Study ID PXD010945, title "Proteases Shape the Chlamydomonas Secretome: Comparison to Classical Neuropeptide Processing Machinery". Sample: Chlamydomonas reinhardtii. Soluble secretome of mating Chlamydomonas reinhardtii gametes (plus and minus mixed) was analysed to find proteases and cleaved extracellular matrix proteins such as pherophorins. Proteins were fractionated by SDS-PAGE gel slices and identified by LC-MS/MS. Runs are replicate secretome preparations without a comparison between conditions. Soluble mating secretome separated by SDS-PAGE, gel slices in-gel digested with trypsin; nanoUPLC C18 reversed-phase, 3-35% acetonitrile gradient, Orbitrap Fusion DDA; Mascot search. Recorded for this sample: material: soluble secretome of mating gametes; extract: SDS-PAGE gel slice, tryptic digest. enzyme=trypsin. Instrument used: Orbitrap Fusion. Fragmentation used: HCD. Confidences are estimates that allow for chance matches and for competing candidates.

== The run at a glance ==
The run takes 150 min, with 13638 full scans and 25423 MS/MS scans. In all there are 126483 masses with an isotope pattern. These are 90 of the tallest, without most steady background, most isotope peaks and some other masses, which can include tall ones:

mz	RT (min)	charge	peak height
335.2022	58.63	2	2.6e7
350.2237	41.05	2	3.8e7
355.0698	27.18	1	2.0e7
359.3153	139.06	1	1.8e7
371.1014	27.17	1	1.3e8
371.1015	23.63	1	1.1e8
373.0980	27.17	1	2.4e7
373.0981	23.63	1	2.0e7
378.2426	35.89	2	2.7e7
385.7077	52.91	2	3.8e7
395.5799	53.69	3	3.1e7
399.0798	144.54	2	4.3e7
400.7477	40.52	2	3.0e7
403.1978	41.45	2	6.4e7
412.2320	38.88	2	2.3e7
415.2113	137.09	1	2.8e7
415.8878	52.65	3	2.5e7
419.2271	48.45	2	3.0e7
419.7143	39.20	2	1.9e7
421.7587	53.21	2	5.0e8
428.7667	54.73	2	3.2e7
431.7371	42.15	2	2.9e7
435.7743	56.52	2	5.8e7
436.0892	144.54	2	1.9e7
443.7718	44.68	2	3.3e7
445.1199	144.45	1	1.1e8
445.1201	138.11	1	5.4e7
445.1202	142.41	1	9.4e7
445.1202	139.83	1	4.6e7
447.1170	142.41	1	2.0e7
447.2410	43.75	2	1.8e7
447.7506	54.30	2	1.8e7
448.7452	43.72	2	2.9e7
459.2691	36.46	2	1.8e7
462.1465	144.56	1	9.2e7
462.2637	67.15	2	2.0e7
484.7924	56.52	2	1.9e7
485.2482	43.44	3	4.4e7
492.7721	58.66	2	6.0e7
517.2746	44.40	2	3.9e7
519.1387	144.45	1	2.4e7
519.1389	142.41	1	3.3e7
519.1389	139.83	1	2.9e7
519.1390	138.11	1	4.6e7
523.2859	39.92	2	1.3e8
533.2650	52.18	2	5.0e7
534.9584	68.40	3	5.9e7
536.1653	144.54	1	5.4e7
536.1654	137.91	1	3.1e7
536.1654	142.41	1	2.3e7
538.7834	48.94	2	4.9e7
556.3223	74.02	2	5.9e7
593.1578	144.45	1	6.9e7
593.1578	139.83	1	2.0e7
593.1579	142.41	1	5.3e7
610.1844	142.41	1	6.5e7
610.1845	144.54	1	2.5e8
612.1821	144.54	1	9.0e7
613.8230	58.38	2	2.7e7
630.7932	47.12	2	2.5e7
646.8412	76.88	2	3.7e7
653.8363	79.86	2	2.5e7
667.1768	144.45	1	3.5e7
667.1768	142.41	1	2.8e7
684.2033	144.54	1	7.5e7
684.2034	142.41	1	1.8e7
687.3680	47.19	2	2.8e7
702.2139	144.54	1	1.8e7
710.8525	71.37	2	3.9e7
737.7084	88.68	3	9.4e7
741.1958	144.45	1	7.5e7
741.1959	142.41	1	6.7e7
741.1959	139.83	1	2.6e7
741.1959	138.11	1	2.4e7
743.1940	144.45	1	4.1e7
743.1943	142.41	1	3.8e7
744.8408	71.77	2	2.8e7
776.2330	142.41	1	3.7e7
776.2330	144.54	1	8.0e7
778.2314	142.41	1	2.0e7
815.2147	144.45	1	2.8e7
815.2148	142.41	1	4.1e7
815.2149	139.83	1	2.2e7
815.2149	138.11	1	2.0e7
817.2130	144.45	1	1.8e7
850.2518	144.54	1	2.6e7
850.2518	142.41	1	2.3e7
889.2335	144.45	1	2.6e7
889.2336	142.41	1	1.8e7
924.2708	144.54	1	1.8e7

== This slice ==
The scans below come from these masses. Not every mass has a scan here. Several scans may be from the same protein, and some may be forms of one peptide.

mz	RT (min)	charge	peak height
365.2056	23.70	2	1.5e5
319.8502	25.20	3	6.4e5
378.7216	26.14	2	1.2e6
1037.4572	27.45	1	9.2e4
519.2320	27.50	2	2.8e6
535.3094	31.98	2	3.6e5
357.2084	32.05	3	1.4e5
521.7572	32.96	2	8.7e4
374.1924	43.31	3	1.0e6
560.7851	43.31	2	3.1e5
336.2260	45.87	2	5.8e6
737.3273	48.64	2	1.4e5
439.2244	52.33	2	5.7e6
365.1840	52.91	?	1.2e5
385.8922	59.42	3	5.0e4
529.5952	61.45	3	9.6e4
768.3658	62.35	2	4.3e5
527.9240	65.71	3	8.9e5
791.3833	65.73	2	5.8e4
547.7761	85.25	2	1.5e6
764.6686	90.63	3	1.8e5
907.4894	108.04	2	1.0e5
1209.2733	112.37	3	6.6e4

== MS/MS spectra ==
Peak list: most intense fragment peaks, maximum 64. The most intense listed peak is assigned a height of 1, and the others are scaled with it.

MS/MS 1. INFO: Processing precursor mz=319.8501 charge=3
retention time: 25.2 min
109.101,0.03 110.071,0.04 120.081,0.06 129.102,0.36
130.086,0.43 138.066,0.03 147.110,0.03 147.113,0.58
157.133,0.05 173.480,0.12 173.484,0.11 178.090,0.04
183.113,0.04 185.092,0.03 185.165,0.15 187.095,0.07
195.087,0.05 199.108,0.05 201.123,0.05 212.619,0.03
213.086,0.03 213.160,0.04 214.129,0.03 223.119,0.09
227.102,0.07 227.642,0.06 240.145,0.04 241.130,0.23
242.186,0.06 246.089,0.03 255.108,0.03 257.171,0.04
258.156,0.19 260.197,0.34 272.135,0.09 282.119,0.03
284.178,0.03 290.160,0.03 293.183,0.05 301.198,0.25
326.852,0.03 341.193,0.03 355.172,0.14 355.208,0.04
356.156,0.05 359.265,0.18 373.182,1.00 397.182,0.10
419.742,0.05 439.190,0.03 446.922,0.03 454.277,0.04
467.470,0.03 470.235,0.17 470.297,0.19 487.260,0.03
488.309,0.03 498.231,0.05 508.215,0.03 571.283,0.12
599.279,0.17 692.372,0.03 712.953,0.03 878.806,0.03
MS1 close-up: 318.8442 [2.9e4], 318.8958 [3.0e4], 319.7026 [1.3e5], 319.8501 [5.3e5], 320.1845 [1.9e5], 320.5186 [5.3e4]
Ions assigned: y1 +K at 147.11 | y2 +L at 260.20 | y3 +V at 359.27 | y4 +E at 488.31 | y5++ +P at 293.18 | b2 +TR at 258.16 | b3 +D at 373.18 | b3++ at 187.10 | b4 +P at 470.24 | b5 +E at 599.28 | y1-H2O at 129.10 | y1-NH3 at 130.09 | y2-H2O at 242.19 | y4-H2O at 470.30 | y5-H2O++ at 284.18 | y7-H2O++ at 419.74 | b2-H2O at 240.15 | b2-NH3 at 241.13 | b3-H2O at 355.17 | b3-NH3 at 356.16 | b3-H2O++ at 178.09 | a5 at 571.28 | int DP-CO at 185.09 | int VL-CO at 185.17 | int PE-CO at 199.11 | int DP at 213.09 | int VL at 213.16 | int PE at 227.10 | int RD at 272.14 | int RDPE at 498.23
Peptide call: TRDPEVLK
Reliability: 99%
Protein: Metal-dependent protein hydrolase (CHLRE_02g118900v5, A0A2K3E3H5)

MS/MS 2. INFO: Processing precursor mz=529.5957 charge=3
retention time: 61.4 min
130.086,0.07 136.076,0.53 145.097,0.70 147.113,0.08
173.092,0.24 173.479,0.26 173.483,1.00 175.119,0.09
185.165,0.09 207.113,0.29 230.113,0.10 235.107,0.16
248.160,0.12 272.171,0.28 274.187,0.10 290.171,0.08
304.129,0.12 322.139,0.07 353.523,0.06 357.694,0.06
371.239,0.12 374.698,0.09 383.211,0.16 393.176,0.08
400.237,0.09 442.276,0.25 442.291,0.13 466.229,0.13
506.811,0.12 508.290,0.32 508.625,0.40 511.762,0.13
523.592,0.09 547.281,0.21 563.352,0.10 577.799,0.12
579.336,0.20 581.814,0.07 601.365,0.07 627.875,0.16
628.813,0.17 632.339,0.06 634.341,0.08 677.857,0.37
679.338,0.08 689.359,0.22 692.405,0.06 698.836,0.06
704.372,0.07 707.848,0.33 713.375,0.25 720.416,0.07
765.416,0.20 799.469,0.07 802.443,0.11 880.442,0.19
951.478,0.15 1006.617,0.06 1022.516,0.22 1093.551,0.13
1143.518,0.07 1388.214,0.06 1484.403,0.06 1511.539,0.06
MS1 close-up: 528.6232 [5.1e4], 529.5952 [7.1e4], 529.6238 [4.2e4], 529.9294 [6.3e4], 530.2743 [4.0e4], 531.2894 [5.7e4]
Ions assigned: y1 +R at 175.12 | y2 +P at 272.17 | y3 +V at 371.24 | y4 +A at 442.28 | y5 +H at 579.34 | y5++ at 290.17 | y6 +W at 765.42 | y6++ at 383.21 | y7 +D at 880.44 | y8 +A at 951.48 | y9 +A at 1022.52 | y9++ at 511.76 | y10 +A at 1093.55 | y10++ at 547.28 | y11++ +Y at 628.81 | y12++ +T at 679.34 | y13++ +G at 707.85 | b2 +TA at 173.09 | b3 +G at 230.11 | y6-NH3++ at 374.70 | y13-H2O++ at 698.84 | a2 at 145.10 | p-H2O+++ at 523.59 | int AGTY at 393.18 | immonium Y at 136.08
Peptide call: TAGTYAAADWHAVPR
Reliability: 99%
Protein: enoyl-[acyl-carrier-protein] reductase (CHLRE_01g035350v5, A0A2K3E708)
Probably co-isolated: YASINTHLGIEQSR, charge 3, m/z 530.27; its peaks: b2 at 235.11 | b3 at 322.14 | y5 at 632.34 | y6 at 689.36 | y7 at 802.44

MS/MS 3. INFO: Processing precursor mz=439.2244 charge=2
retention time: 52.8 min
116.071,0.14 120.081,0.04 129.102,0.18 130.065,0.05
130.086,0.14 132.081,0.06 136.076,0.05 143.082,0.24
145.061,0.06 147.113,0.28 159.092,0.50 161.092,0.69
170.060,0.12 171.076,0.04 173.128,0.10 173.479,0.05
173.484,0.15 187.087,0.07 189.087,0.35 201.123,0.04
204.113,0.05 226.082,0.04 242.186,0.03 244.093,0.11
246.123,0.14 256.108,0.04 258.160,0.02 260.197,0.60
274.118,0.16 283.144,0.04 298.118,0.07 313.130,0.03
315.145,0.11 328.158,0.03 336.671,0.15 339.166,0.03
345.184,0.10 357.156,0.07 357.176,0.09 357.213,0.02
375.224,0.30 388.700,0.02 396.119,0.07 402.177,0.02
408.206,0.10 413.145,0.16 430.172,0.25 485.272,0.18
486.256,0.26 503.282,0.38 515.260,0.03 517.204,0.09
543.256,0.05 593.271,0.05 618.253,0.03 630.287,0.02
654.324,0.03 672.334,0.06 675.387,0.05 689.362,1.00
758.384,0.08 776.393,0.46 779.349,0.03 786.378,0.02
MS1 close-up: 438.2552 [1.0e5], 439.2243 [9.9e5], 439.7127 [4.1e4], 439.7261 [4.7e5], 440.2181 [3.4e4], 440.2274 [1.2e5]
Ions assigned: y1 +K at 147.11 | y2 +L at 260.20 | y3 +D at 375.22 | y4 +Q at 503.28 | y5 +W at 689.36 | y5++ at 345.18 | y6 +S at 776.39 | y6++ at 388.70 | b2 +TS at 189.09 | b5 +WQD at 618.25 | y1-H2O at 129.10 | y1-NH3 at 130.09 | y2-H2O at 242.19 | y3-H2O at 357.21 | y4-H2O at 485.27 | y4-NH3 at 486.26 | y5-NH3 at 672.33 | y5-NH3++ at 336.67 | y6-H2O at 758.38 | b2-H2O at 171.08 | b3-H2O at 357.16 | a2 at 161.09 | int QD at 244.09 | int SW-CO at 246.12 | int SW-H2O at 256.11 | int SW at 274.12 | int WQ at 315.15 | int QDL at 357.18 | int SWQ at 402.18 | int WQD at 430.17 | int SWQD at 517.20 | int WQDL at 543.26 | immonium W at 159.09
Peptide call: TSWQDLK
Reliability: 99%
Protein: Gbp1p (GBP1, Q39568)

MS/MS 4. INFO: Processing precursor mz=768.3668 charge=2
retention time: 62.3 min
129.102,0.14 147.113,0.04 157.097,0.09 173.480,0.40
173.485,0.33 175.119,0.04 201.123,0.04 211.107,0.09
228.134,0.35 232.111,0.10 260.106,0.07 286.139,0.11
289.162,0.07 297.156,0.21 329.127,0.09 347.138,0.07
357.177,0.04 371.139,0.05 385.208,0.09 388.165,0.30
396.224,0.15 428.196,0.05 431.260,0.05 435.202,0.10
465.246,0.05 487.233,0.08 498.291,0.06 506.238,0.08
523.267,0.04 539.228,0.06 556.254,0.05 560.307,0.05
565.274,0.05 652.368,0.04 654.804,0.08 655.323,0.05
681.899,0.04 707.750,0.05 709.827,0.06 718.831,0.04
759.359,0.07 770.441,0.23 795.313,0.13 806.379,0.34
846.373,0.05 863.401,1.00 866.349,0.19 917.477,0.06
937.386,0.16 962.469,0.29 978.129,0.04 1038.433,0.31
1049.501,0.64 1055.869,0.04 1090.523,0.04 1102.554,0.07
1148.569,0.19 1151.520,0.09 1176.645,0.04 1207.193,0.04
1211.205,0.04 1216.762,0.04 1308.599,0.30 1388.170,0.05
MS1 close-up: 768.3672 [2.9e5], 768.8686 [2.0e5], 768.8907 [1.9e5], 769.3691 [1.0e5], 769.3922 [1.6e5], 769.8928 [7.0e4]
Ions assigned: y1 +R at 175.12 | y2 +N at 289.16 | y4 +FE at 565.27 | y7 +PGS at 806.38 | y8 +G at 863.40 | y9 +V at 962.47 | y10 +S at 1049.50 | y11 +V at 1148.57 | y12 +C(cam) at 1308.60 | y12++ at 654.80 | y13++ +Q at 718.83 | b2 +VQ at 228.13 | b3 +C(cam) at 388.17 | b4 +V at 487.23 | y8-NH3 at 846.37 | y13-H2O++ at 709.83 | b2-NH3 at 211.11 | b3-NH3 at 371.14 | b5-H2O at 556.25 | b6-H2O at 655.32 | p-H2O++ at 759.36 | int C(cam)V-CO at 232.11 | int C(cam)V at 260.11 | int C(cam)VS-H2O at 329.13 | int C(cam)VS at 347.14
Peptide call: VQC(cam)VSVGPGSFENR
Reliability: 99%
Protein: Metal-dependent protein hydrolase (CHLRE_02g118900v5, A0A2K3E3H5)
Probably co-isolated: GVEVLTAAC(cam)EAC(cam)QK, charge 2, m/z 768.37; its peaks: y1 at 147.11 | b2 at 157.10 | b3 at 286.14 | b4 at 385.21 | y3 at 435.20 | b5 at 498.29 | y4 at 506.24 | y6 at 795.31 | y7 at 866.35 | y8 at 937.39 | y9 at 1038.43 | y10 at 1151.52

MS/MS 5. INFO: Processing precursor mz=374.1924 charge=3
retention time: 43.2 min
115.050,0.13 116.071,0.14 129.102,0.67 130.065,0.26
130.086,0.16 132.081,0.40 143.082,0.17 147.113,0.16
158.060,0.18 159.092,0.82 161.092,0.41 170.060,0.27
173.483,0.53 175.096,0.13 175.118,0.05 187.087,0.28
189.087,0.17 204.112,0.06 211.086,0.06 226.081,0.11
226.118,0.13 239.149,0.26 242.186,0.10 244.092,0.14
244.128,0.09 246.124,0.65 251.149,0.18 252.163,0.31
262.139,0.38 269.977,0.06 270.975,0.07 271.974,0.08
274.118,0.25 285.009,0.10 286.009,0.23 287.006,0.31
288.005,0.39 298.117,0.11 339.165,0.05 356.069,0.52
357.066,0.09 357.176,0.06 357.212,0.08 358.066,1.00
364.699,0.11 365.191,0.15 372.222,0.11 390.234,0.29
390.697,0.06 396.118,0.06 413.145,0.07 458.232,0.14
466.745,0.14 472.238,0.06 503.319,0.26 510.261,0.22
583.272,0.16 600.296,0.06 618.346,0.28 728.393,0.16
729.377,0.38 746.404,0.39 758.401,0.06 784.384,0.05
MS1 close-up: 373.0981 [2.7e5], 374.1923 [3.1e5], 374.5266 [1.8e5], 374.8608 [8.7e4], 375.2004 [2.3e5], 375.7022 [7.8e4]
Against scan 3, this peptide measures about 243.12 Da heavier. Recurring here: scan 3's b2 and y1. Moved by the same mass, divided by the ion's charge: scan 3's y2 to 503.32 (y4 here), y3 to 618.35 (y5 here), y4 to 746.40 (y6 here), y5++ to 466.75 (y7++ here), y6++ to 510.26 (y8++ here).
Ions assigned: y1 +K at 147.11 | y2 +D at 262.14 | y3 +K at 390.23 | y4 +L at 503.32 | y4++ at 252.16 | y5 +D at 618.35 | y6 +Q at 746.40 | y7++ +W at 466.75 | y8++ +S at 510.26 | b2 +TS at 189.09 | y1-H2O at 129.10 | y1-NH3 at 130.09 | y2-H2O at 244.13 | y3-H2O at 372.22 | y6-H2O at 728.39 | y6-NH3 at 729.38 | y6-H2O++ at 364.70 | y6-NH3++ at 365.19 | y7-NH3++ at 458.23 | a2 at 161.09 | int QDL at 357.18 | int DLK at 357.21 | int DLKD at 472.24 | immonium W at 159.09
Peptide call: TSWQDLKDK
Reliability: 99%
Protein: Gbp1p (GBP1, Q39568)

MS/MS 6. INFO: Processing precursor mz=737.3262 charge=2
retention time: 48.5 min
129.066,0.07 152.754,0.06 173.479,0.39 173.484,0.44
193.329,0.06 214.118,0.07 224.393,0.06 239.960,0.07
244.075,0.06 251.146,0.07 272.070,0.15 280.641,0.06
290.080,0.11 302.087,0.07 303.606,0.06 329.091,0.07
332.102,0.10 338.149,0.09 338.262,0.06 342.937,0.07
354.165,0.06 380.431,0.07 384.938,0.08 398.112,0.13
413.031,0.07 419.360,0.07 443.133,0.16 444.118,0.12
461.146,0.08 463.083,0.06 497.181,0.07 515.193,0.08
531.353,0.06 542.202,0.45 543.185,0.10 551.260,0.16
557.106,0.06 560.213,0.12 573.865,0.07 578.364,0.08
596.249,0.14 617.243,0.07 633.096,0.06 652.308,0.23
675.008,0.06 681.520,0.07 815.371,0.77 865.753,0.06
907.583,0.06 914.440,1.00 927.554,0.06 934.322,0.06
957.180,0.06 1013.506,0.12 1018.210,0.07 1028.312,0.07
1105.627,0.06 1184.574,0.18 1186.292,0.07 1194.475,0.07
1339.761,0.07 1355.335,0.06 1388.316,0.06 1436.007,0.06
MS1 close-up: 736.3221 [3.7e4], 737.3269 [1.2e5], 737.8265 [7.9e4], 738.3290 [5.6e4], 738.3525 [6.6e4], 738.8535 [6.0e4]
Ions assigned: y2 +M(diox)R at 338.15 | y4 +NV at 551.26 | y5 +T at 652.31 | y6 +Y at 815.37 | y7 +V at 914.44 | y8 +V at 1013.51 | y10 +GN at 1184.57 | b2 +EC(cam) at 290.08 | b4 +GN at 461.15 | b5 +V at 560.21 | b2-H2O at 272.07 | b3-H2O at 329.09 | b4-H2O at 443.13 | b4-NH3 at 444.12 | b5-H2O at 542.20 | b5-NH3 at 543.19 | int NV at 214.12 | int C(cam)GN at 332.10
Peptide call: EC(cam)GNVVYTNVM(diox)R
Reliability: 90%
Protein: Gbp1p (GBP1, Q39568)

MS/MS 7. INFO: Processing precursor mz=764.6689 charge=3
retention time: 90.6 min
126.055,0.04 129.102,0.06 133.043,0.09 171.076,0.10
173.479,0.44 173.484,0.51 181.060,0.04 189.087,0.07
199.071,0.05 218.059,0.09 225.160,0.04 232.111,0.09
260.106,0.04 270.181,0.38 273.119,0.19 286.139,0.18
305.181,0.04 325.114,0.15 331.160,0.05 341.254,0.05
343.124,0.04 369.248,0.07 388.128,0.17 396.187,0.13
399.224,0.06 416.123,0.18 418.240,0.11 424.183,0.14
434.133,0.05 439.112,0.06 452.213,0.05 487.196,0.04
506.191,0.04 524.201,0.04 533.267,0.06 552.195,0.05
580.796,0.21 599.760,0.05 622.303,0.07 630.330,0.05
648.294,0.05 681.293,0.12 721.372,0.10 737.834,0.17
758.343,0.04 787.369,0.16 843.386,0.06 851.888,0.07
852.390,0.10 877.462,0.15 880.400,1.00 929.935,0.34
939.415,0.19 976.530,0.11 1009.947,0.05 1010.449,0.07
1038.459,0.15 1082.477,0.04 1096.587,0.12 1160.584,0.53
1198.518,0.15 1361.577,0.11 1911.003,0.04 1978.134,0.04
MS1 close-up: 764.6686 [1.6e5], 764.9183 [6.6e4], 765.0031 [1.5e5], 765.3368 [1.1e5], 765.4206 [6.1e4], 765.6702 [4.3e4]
Ions assigned: y3 +RDK at 418.24 | y4 +D at 533.27 | y5 +D at 648.29 | y7 +YQ at 939.42 | y9 +C(cam)V at 1198.52 | y9++ at 599.76 | y10 +Y at 1361.58 | y10++ at 681.29 | y11++ +L at 737.83 | y12++ +V at 787.37 | y13++ +E at 851.89 | y14++ +G at 880.40 | y15++ +V at 929.94 | y16++ +C(cam) at 1009.95 | y17++ +G at 1038.46 | b4 at 434.13 | y1-H2O at 129.10 | y6-H2O at 758.34 | b2-H2O at 199.07 | b4-H2O at 416.12 | a2 at 189.09 | int VGE at 286.14 | int GEVL at 399.22 | immonium C(cam) at 133.04 | y13++ M+1 at 852.39 | y16++ M+1 at 1010.45
Peptide call: ESGC(cam)VGEVLYC(cam)VYQDDRDK
Reliability: 99%
Protein: Metal-dependent protein hydrolase (CHLRE_02g118900v5, A0A2K3E3H5)

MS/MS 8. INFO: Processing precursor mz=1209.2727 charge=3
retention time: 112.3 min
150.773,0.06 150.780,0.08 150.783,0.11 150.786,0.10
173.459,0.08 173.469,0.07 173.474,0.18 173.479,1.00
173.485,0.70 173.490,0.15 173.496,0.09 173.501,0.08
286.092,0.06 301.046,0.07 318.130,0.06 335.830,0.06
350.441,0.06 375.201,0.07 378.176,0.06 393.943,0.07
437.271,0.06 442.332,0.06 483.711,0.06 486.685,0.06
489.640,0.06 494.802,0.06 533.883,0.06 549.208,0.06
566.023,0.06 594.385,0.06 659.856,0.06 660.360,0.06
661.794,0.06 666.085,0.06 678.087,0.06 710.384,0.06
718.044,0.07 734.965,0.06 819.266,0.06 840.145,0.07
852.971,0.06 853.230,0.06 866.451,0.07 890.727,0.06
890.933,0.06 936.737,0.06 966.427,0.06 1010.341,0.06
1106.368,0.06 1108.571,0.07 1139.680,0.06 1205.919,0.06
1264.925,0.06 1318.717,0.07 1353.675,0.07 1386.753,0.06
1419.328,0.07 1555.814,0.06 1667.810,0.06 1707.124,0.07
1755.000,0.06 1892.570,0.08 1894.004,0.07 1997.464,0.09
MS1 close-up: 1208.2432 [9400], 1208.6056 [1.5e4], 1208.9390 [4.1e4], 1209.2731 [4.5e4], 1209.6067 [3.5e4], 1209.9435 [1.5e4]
Ions assigned: y10 at 1108.57 | y12 +PL at 1318.72 | y12++ at 659.86 | y17++ at 866.45 | b3 +NFI at 375.20 | y12++ M+1 at 660.36
Peptide call: NFIEAVDAVDNGVGQYTVPSGTAPLYVNNTTLGAR at M+2
Reliability: 40%
Other possibilities: anything else (prob. 60%)
Protein: Metal-dependent protein hydrolase (CHLRE_02g118900v5, A0A2K3E3H5), if the peptide is right

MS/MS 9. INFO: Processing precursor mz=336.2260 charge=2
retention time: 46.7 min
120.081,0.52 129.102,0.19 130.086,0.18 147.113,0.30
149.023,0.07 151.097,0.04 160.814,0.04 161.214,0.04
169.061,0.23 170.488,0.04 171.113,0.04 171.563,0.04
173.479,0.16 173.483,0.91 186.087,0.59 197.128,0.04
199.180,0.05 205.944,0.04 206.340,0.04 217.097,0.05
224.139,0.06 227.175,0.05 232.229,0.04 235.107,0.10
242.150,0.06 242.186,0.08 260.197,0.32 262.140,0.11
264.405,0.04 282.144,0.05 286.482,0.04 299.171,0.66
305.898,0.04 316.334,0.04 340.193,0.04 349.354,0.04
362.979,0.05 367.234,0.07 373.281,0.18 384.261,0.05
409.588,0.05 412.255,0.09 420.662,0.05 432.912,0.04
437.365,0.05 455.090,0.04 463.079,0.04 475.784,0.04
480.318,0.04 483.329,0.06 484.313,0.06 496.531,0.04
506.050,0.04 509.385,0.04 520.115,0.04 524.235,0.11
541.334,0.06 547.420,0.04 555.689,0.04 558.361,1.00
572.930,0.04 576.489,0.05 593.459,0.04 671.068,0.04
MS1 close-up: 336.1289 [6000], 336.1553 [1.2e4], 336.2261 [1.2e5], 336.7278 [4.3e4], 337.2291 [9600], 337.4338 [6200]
Ions assigned: y1 +K at 147.11 | y2 +L at 260.20 | y3 +L at 373.28 | y6 +GGA at 558.36 | b2 +LG at 171.11 | b4 +GA at 299.17 | b5 +L at 412.26 | y1-H2O at 129.10 | y1-NH3 at 130.09 | y2-H2O at 242.19 | y5-NH3 at 484.31 | y6-NH3 at 541.33 | a5 at 384.26 | int GGA at 186.09 | int GAL at 242.15
Peptide call: LGGALLK
Reliability: 45%
Other possibilities: IGGAILK (prob. 45%)
Protein: isoleucine--tRNA ligase (CHLRE_16g689871v5, A0A2K3CW82)

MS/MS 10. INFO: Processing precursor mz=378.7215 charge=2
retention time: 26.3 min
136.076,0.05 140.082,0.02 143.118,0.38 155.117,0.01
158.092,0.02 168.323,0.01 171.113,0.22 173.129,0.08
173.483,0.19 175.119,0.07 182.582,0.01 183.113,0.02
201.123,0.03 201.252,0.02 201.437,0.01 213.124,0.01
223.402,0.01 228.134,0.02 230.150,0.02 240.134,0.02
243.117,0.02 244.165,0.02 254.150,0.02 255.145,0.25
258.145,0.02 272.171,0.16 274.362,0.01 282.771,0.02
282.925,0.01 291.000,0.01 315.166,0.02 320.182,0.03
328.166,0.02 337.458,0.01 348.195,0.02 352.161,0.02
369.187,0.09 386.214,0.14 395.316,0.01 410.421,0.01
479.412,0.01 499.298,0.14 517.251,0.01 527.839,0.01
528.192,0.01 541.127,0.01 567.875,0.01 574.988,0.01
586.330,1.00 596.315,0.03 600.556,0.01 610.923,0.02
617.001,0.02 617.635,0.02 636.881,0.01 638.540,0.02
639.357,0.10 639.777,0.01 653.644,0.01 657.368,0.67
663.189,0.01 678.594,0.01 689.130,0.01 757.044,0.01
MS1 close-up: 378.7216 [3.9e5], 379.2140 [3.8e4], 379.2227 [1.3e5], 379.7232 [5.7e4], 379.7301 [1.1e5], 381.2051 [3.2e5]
Ions assigned: y1 +R at 175.12 | y2 +P at 272.17 | y3 +N at 386.21 | y4 +L at 499.30 | y5 +S at 586.33 | y6 +A at 657.37 | b2 +VA at 171.11 | b3 +S at 258.15 | y1-NH3 at 158.09 | y2-NH3 at 255.15 | y3-NH3 at 369.19 | y6-H2O at 639.36 | y6-H2O++ at 320.18 | b3-H2O at 240.13 | a2 at 143.12 | a3 at 230.15 | int SL-CO at 173.13 | int SL-H2O at 183.11 | int SL at 201.12 | int LN at 228.13 | int SLN at 315.17
Peptide call: VASLNPR
Reliability: 99%
Protein: Metal-dependent protein hydrolase (CHLRE_02g118900v5, A0A2K3E3H5)

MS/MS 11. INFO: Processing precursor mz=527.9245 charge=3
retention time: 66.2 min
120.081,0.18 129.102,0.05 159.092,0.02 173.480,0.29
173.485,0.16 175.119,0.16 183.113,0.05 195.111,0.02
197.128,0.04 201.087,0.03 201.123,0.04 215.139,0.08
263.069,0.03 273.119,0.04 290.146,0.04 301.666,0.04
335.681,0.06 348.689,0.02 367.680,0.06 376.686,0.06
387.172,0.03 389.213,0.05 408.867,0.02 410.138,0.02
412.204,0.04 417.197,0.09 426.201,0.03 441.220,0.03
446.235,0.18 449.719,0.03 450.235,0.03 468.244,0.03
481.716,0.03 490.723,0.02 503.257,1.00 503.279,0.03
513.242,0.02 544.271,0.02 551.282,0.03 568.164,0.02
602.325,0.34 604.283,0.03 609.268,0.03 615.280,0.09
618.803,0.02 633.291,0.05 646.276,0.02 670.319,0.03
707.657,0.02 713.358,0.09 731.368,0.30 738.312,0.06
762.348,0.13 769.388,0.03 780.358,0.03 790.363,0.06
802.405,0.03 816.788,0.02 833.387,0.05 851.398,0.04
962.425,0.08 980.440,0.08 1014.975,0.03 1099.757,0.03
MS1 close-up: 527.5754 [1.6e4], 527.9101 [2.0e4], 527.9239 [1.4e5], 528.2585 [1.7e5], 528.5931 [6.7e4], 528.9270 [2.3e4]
Ions assigned: y1 +R at 175.12 | y2 +D at 290.15 | y3 +V at 389.21 | y3++ at 195.11 | y4 +G at 446.24 | y5 +G at 503.26 | y6 +V at 602.33 | y6++ at 301.67 | y7 +E at 731.37 | y8 +A at 802.41 | y12++ at 670.32 | b5 at 633.29 | b6 +F at 780.36 | b7 +A at 851.40 | b7++ at 426.20 | b8 +E at 980.44 | b8++ at 490.72 | y2-NH3 at 273.12 | y7-H2O at 713.36 | b4-H2O at 468.24 | b5-H2O at 615.28 | b6-H2O at 762.35 | b7-H2O at 833.39 | b7-H2O++ at 417.20 | b8-H2O at 962.43 | b8-H2O++ at 481.72 | a2 at 215.14 | int AE at 201.09 | int DM(ox) at 263.07 | int DM(ox)F at 410.14 | immonium F at 120.08
Peptide call: ELKDM(ox)FAEVGGVDR
Reliability: 99%
Protein: Gbp1p (GBP1, Q39568)

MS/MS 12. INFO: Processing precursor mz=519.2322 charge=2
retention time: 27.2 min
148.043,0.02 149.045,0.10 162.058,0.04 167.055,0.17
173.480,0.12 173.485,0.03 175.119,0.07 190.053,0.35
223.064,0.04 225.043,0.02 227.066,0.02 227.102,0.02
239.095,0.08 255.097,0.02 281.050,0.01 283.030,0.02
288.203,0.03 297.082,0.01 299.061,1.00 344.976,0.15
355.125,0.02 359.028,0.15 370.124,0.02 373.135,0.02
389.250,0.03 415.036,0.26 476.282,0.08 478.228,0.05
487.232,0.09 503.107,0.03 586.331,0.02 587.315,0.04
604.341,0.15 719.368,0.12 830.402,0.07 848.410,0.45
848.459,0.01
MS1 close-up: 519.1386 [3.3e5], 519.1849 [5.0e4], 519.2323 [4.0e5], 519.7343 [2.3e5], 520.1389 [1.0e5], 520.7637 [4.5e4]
Ions assigned: y1 +R at 175.12 | y2 +I at 288.20 | y3 +T at 389.25 | y4 +S at 476.28 | y5 +Q at 604.34 | y6 +D at 719.37 | y7 +E at 848.41 | b1 +(ac)-M(ox) at 190.05 | y5-H2O at 586.33 | y5-NH3 at 587.32 | y7-H2O at 830.40 | b2-CH4SO at 255.10 | b3-CH4SO at 370.12 | a1 at 162.06 | p-CH4SO++ at 487.23 | int EDQ-H2O at 355.13 | int EDQ at 373.14
Peptide call: (ac)-M(ox)EDQSTIR
Reliability: 99%
Protein: Gbp1p (GBP1, Q39568)

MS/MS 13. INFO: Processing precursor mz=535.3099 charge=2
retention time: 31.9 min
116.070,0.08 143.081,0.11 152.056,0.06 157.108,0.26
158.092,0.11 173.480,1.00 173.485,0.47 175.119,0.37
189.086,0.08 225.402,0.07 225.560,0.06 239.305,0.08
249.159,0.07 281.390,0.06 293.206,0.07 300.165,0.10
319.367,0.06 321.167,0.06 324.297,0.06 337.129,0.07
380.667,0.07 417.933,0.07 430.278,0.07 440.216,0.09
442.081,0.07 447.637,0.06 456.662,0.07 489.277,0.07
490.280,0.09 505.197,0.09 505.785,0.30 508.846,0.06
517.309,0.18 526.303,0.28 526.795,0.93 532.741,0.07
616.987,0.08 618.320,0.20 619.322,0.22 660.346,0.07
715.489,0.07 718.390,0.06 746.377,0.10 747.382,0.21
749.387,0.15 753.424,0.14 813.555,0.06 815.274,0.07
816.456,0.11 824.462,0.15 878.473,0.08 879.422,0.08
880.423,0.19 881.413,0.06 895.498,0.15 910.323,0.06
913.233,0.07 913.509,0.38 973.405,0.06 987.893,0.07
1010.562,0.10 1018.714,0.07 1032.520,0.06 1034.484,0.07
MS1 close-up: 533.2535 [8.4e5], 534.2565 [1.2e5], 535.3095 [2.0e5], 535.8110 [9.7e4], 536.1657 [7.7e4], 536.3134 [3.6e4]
Ions assigned: y1 +R at 175.12 | y4 +LAA at 430.28 | y5 +S at 517.31 | y8 +VAE at 816.46 | y9 +P at 913.51 | b7 at 753.42 | b8 +A at 824.46 | b9 +A at 895.50 | y1-H2O at 157.11 | y1-NH3 at 158.09 | y3-NH3 at 300.17 | b9-NH3 at 878.47 | p-H2O++ at 526.30 | p-NH3++ at 526.80
Peptide call: RPVAESLAAR
Reliability: 99%
Protein: Metal-dependent protein hydrolase (CHLRE_02g118900v5, A0A2K3E3H5)

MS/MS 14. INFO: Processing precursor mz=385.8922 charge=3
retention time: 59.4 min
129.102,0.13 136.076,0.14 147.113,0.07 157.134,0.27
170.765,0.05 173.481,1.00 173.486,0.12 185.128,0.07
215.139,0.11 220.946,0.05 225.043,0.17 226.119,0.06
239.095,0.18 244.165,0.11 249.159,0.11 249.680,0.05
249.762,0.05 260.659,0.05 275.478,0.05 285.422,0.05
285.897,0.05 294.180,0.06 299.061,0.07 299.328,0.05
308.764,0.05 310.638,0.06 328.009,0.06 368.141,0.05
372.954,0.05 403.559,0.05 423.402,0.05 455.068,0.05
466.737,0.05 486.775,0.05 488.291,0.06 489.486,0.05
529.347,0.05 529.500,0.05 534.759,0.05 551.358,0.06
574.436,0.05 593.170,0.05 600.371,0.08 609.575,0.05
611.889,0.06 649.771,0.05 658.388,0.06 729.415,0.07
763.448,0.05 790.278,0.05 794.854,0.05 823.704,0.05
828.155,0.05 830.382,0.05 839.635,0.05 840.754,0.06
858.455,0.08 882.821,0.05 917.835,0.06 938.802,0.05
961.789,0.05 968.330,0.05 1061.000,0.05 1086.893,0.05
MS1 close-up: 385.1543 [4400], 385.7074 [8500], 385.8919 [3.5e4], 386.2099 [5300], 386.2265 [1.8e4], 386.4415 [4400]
Ions assigned: y1 +K at 147.11 | y2 +P at 244.17 | y5 +LDK at 600.37 | y6 +E at 729.42 | y7 +E at 858.46 | b2 +LA at 185.13 | y1-H2O at 129.10 | a2 at 157.13
Peptide call: LALEELDKPK
Reliability: 90%
Protein: Fe-only hydrogenase (hydA2, Q8VZZ0)

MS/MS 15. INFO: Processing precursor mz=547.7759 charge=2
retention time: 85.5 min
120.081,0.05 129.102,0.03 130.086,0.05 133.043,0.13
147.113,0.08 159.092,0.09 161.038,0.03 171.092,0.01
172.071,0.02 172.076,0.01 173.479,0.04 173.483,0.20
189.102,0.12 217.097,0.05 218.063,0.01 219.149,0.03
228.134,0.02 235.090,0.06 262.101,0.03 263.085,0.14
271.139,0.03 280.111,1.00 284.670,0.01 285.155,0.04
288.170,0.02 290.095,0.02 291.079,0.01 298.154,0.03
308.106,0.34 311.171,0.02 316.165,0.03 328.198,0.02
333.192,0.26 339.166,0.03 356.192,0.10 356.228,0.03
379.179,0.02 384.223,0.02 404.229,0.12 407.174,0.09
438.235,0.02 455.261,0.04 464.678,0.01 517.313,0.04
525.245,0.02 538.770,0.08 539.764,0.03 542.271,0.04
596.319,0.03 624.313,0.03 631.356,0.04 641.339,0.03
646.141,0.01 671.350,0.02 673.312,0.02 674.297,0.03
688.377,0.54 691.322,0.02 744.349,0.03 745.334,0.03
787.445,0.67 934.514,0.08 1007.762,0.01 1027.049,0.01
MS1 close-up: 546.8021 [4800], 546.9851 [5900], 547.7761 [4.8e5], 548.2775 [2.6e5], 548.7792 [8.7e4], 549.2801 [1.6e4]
Ions assigned: y1 +K at 147.11 | y2 +W at 333.19 | y3 +A at 404.23 | y4 +L at 517.31 | y5 +N at 631.36 | y6 +G at 688.38 | y7 +V at 787.45 | y8 +F at 934.51 | b2 +C(cam)F at 308.11 | b3 +V at 407.17 | b6 +GNL at 691.32 | y1-H2O at 129.10 | y1-NH3 at 130.09 | y2-NH3 at 316.17 | y6-NH3 at 671.35 | b2-H2O at 290.10 | b6-H2O at 673.31 | b6-NH3 at 674.30 | b7-H2O at 744.35 | b7-NH3 at 745.33 | a1 at 133.04 | a2 at 280.11 | a3 at 379.18 | p-H2O++ at 538.77 | int GN at 172.07 | int NL at 228.13 | int VGN at 271.14 | int GNL at 285.16 | int GNLA at 356.19 | int VGNL at 384.22 | immonium F at 120.08 | immonium W at 159.09
Peptide call: C(cam)FVGNLAWK
Reliability: 99%
Protein: Gbp1p (GBP1, Q39568)

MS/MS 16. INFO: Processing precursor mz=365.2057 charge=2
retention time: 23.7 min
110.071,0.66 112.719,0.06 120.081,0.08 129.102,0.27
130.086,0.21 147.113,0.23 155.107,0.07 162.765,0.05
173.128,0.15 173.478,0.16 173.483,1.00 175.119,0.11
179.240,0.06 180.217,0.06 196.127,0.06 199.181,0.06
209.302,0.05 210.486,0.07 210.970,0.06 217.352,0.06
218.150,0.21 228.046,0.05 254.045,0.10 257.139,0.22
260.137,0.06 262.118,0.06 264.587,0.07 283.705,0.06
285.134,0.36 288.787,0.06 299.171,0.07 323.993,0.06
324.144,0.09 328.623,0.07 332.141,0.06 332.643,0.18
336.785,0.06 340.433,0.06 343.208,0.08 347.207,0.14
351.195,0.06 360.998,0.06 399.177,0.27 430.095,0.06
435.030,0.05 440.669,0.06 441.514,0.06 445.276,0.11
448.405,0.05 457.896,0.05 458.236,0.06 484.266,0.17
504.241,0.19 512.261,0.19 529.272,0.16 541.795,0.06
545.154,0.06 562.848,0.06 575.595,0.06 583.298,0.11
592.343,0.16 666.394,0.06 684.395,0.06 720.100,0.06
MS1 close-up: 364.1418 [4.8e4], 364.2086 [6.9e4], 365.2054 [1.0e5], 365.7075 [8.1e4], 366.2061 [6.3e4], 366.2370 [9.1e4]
Ions assigned: y1 +K at 147.11 | y2 +A at 218.15 | y5 +GGI at 445.28 | y6 +F at 592.34 | b2 +HF at 285.13 | b4 +GG at 399.18 | b5 +I at 512.26 | b6 +A at 583.30 | y1-H2O at 129.10 | y1-NH3 at 130.09 | b3-H2O at 324.14 | a2 at 257.14 | a5 at 484.27 | int FGG at 262.12 | int GGIA at 299.17 | immonium H at 110.07 | immonium F at 120.08
Peptide call: HFGGIAK
Reliability: 99%
Protein: NAD(P)H dehydrogenase (quinone) (CHLRE_10g456000v5, A8I0H0)

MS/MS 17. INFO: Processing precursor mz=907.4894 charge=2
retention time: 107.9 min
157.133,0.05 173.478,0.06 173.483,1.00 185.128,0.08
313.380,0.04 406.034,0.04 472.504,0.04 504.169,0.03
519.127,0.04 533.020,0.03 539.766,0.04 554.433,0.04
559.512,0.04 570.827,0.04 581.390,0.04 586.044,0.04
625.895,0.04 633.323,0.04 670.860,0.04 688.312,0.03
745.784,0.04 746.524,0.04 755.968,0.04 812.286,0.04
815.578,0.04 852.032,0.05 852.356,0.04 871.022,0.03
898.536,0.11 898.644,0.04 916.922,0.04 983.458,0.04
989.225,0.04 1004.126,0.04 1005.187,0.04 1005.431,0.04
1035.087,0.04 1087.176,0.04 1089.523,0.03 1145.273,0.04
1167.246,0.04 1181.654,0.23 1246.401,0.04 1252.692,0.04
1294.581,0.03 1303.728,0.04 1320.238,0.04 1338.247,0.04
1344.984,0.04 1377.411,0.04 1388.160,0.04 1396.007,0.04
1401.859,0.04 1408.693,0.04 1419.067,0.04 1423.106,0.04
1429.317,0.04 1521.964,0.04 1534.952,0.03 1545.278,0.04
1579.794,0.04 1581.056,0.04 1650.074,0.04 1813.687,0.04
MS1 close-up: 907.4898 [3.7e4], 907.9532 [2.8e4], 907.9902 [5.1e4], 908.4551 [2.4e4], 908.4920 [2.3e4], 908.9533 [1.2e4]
Ions assigned: y8 at 898.54 | y11 +PGE at 1181.65 | y12 +A at 1252.69 | b2 +AL at 185.13 | b6 at 633.32 | a2 at 157.13
Peptide call: ALVYDAPGEPLEALSLR
Reliability: 90%
Protein: enoyl-[acyl-carrier-protein] reductase (CHLRE_01g035350v5, A0A2K3E708)

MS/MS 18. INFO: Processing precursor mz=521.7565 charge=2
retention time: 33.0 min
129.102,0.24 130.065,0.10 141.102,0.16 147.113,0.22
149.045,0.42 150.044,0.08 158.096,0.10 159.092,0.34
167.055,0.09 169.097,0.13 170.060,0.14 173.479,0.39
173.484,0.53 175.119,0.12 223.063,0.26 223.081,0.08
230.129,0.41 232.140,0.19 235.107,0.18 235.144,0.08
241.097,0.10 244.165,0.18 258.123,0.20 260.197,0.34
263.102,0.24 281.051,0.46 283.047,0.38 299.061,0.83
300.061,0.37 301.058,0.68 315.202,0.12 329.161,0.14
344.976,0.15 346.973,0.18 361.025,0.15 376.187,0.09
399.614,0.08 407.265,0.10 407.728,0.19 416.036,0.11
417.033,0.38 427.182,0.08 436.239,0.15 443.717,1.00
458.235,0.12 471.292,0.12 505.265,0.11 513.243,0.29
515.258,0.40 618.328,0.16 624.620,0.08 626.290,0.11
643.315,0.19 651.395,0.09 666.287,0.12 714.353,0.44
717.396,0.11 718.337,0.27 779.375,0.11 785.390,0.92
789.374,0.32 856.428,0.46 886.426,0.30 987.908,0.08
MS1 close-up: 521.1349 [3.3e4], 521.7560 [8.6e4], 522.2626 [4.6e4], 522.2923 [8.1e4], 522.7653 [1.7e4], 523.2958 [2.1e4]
Ions assigned: y1 +R at 175.12 | y2 +G at 232.14 | y4 +PE at 458.24 | y5 +G at 515.26 | y6 +Q at 643.32 | y7 +A at 714.35 | y8 +A at 785.39 | y9 +A at 856.43 | b2 +WA at 258.12 | b3 +A at 329.16 | y6-NH3 at 626.29 | a2 at 230.13 | p-NH3++ at 513.24 | immonium W at 159.09
Peptide call: WAAAQGPEGR
Reliability: 99%
Protein: enoyl-[acyl-carrier-protein] reductase (CHLRE_01g035350v5, A0A2K3E708)

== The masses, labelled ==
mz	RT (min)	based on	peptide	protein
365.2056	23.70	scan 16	HFGGIAK	NAD(P)H dehydrogenase (quinone) (A8I0H0)
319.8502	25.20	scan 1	TRDPEVLK	Metal-dependent protein hydrolase (A0A2K3E3H5)
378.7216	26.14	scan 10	VASLNPR	Metal-dependent protein hydrolase (A0A2K3E3H5)
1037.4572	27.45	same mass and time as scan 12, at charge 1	(ac)-M(ox)EDQSTIR	GBP1
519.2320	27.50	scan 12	(ac)-M(ox)EDQSTIR	GBP1
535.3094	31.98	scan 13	RPVAESLAAR	Metal-dependent protein hydrolase (A0A2K3E3H5)
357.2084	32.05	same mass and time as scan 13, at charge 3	RPVAESLAAR	Metal-dependent protein hydrolase (A0A2K3E3H5)
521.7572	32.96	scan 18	WAAAQGPEGR	enoyl-[acyl-carrier-protein] reductase (A0A2K3E708)
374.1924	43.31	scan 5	TSWQDLKDK	GBP1
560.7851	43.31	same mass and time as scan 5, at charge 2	TSWQDLKDK	GBP1
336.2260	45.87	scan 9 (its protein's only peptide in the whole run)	LGGALLK (I or L uncertain)	isoleucine--tRNA ligase (A0A2K3CW82) (rests on one peptide)
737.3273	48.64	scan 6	EC(cam)GNVVYTNVM(diox)R	GBP1
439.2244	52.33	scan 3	TSWQDLK	GBP1
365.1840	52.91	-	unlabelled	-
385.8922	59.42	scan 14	LALEELDKPK	hydA2
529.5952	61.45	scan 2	TAGTYAAADWHAVPR	enoyl-[acyl-carrier-protein] reductase (A0A2K3E708)
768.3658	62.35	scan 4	VQC(cam)VSVGPGSFENR	Metal-dependent protein hydrolase (A0A2K3E3H5)
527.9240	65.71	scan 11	ELKDM(ox)FAEVGGVDR	GBP1
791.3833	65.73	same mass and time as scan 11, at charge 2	ELKDM(ox)FAEVGGVDR	GBP1
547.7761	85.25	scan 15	C(cam)FVGNLAWK	GBP1
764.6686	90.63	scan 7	ESGC(cam)VGEVLYC(cam)VYQDDRDK	Metal-dependent protein hydrolase (A0A2K3E3H5)
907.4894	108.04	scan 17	ALVYDAPGEPLEALSLR	enoyl-[acyl-carrier-protein] reductase (A0A2K3E708)
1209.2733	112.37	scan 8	NFIEAVDAVDNGVGQYTVPSGTAPLYVNNTTLGAR at M+2 (only a guess)	Metal-dependent protein hydrolase (A0A2K3E3H5), if the peptide is right

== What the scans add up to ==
- Scans 1, 4, 7, 10 and 13: 5 peptides of Metal-dependent protein hydrolase (CHLRE_02g118900v5, A0A2K3E3H5). These scans cover residues 36-43, 155-161, 202-211, 239-257 and 261-274 of its 327 residues. Scan 8 may belong here too.
- Scans 2, 17 and 18: 3 peptides of enoyl-[acyl-carrier-protein] reductase (CHLRE_01g035350v5, A0A2K3E708). These scans cover residues 12-28, 109-123 and 282-291 of its 352 residues.
- Scans 3, 5, 6, 11, 12 and 15: 6 peptides of Gbp1p (GBP1, Q39568). These scans cover residues 1-8, 13-30, 33-44 and 158-171 of its 221 residues.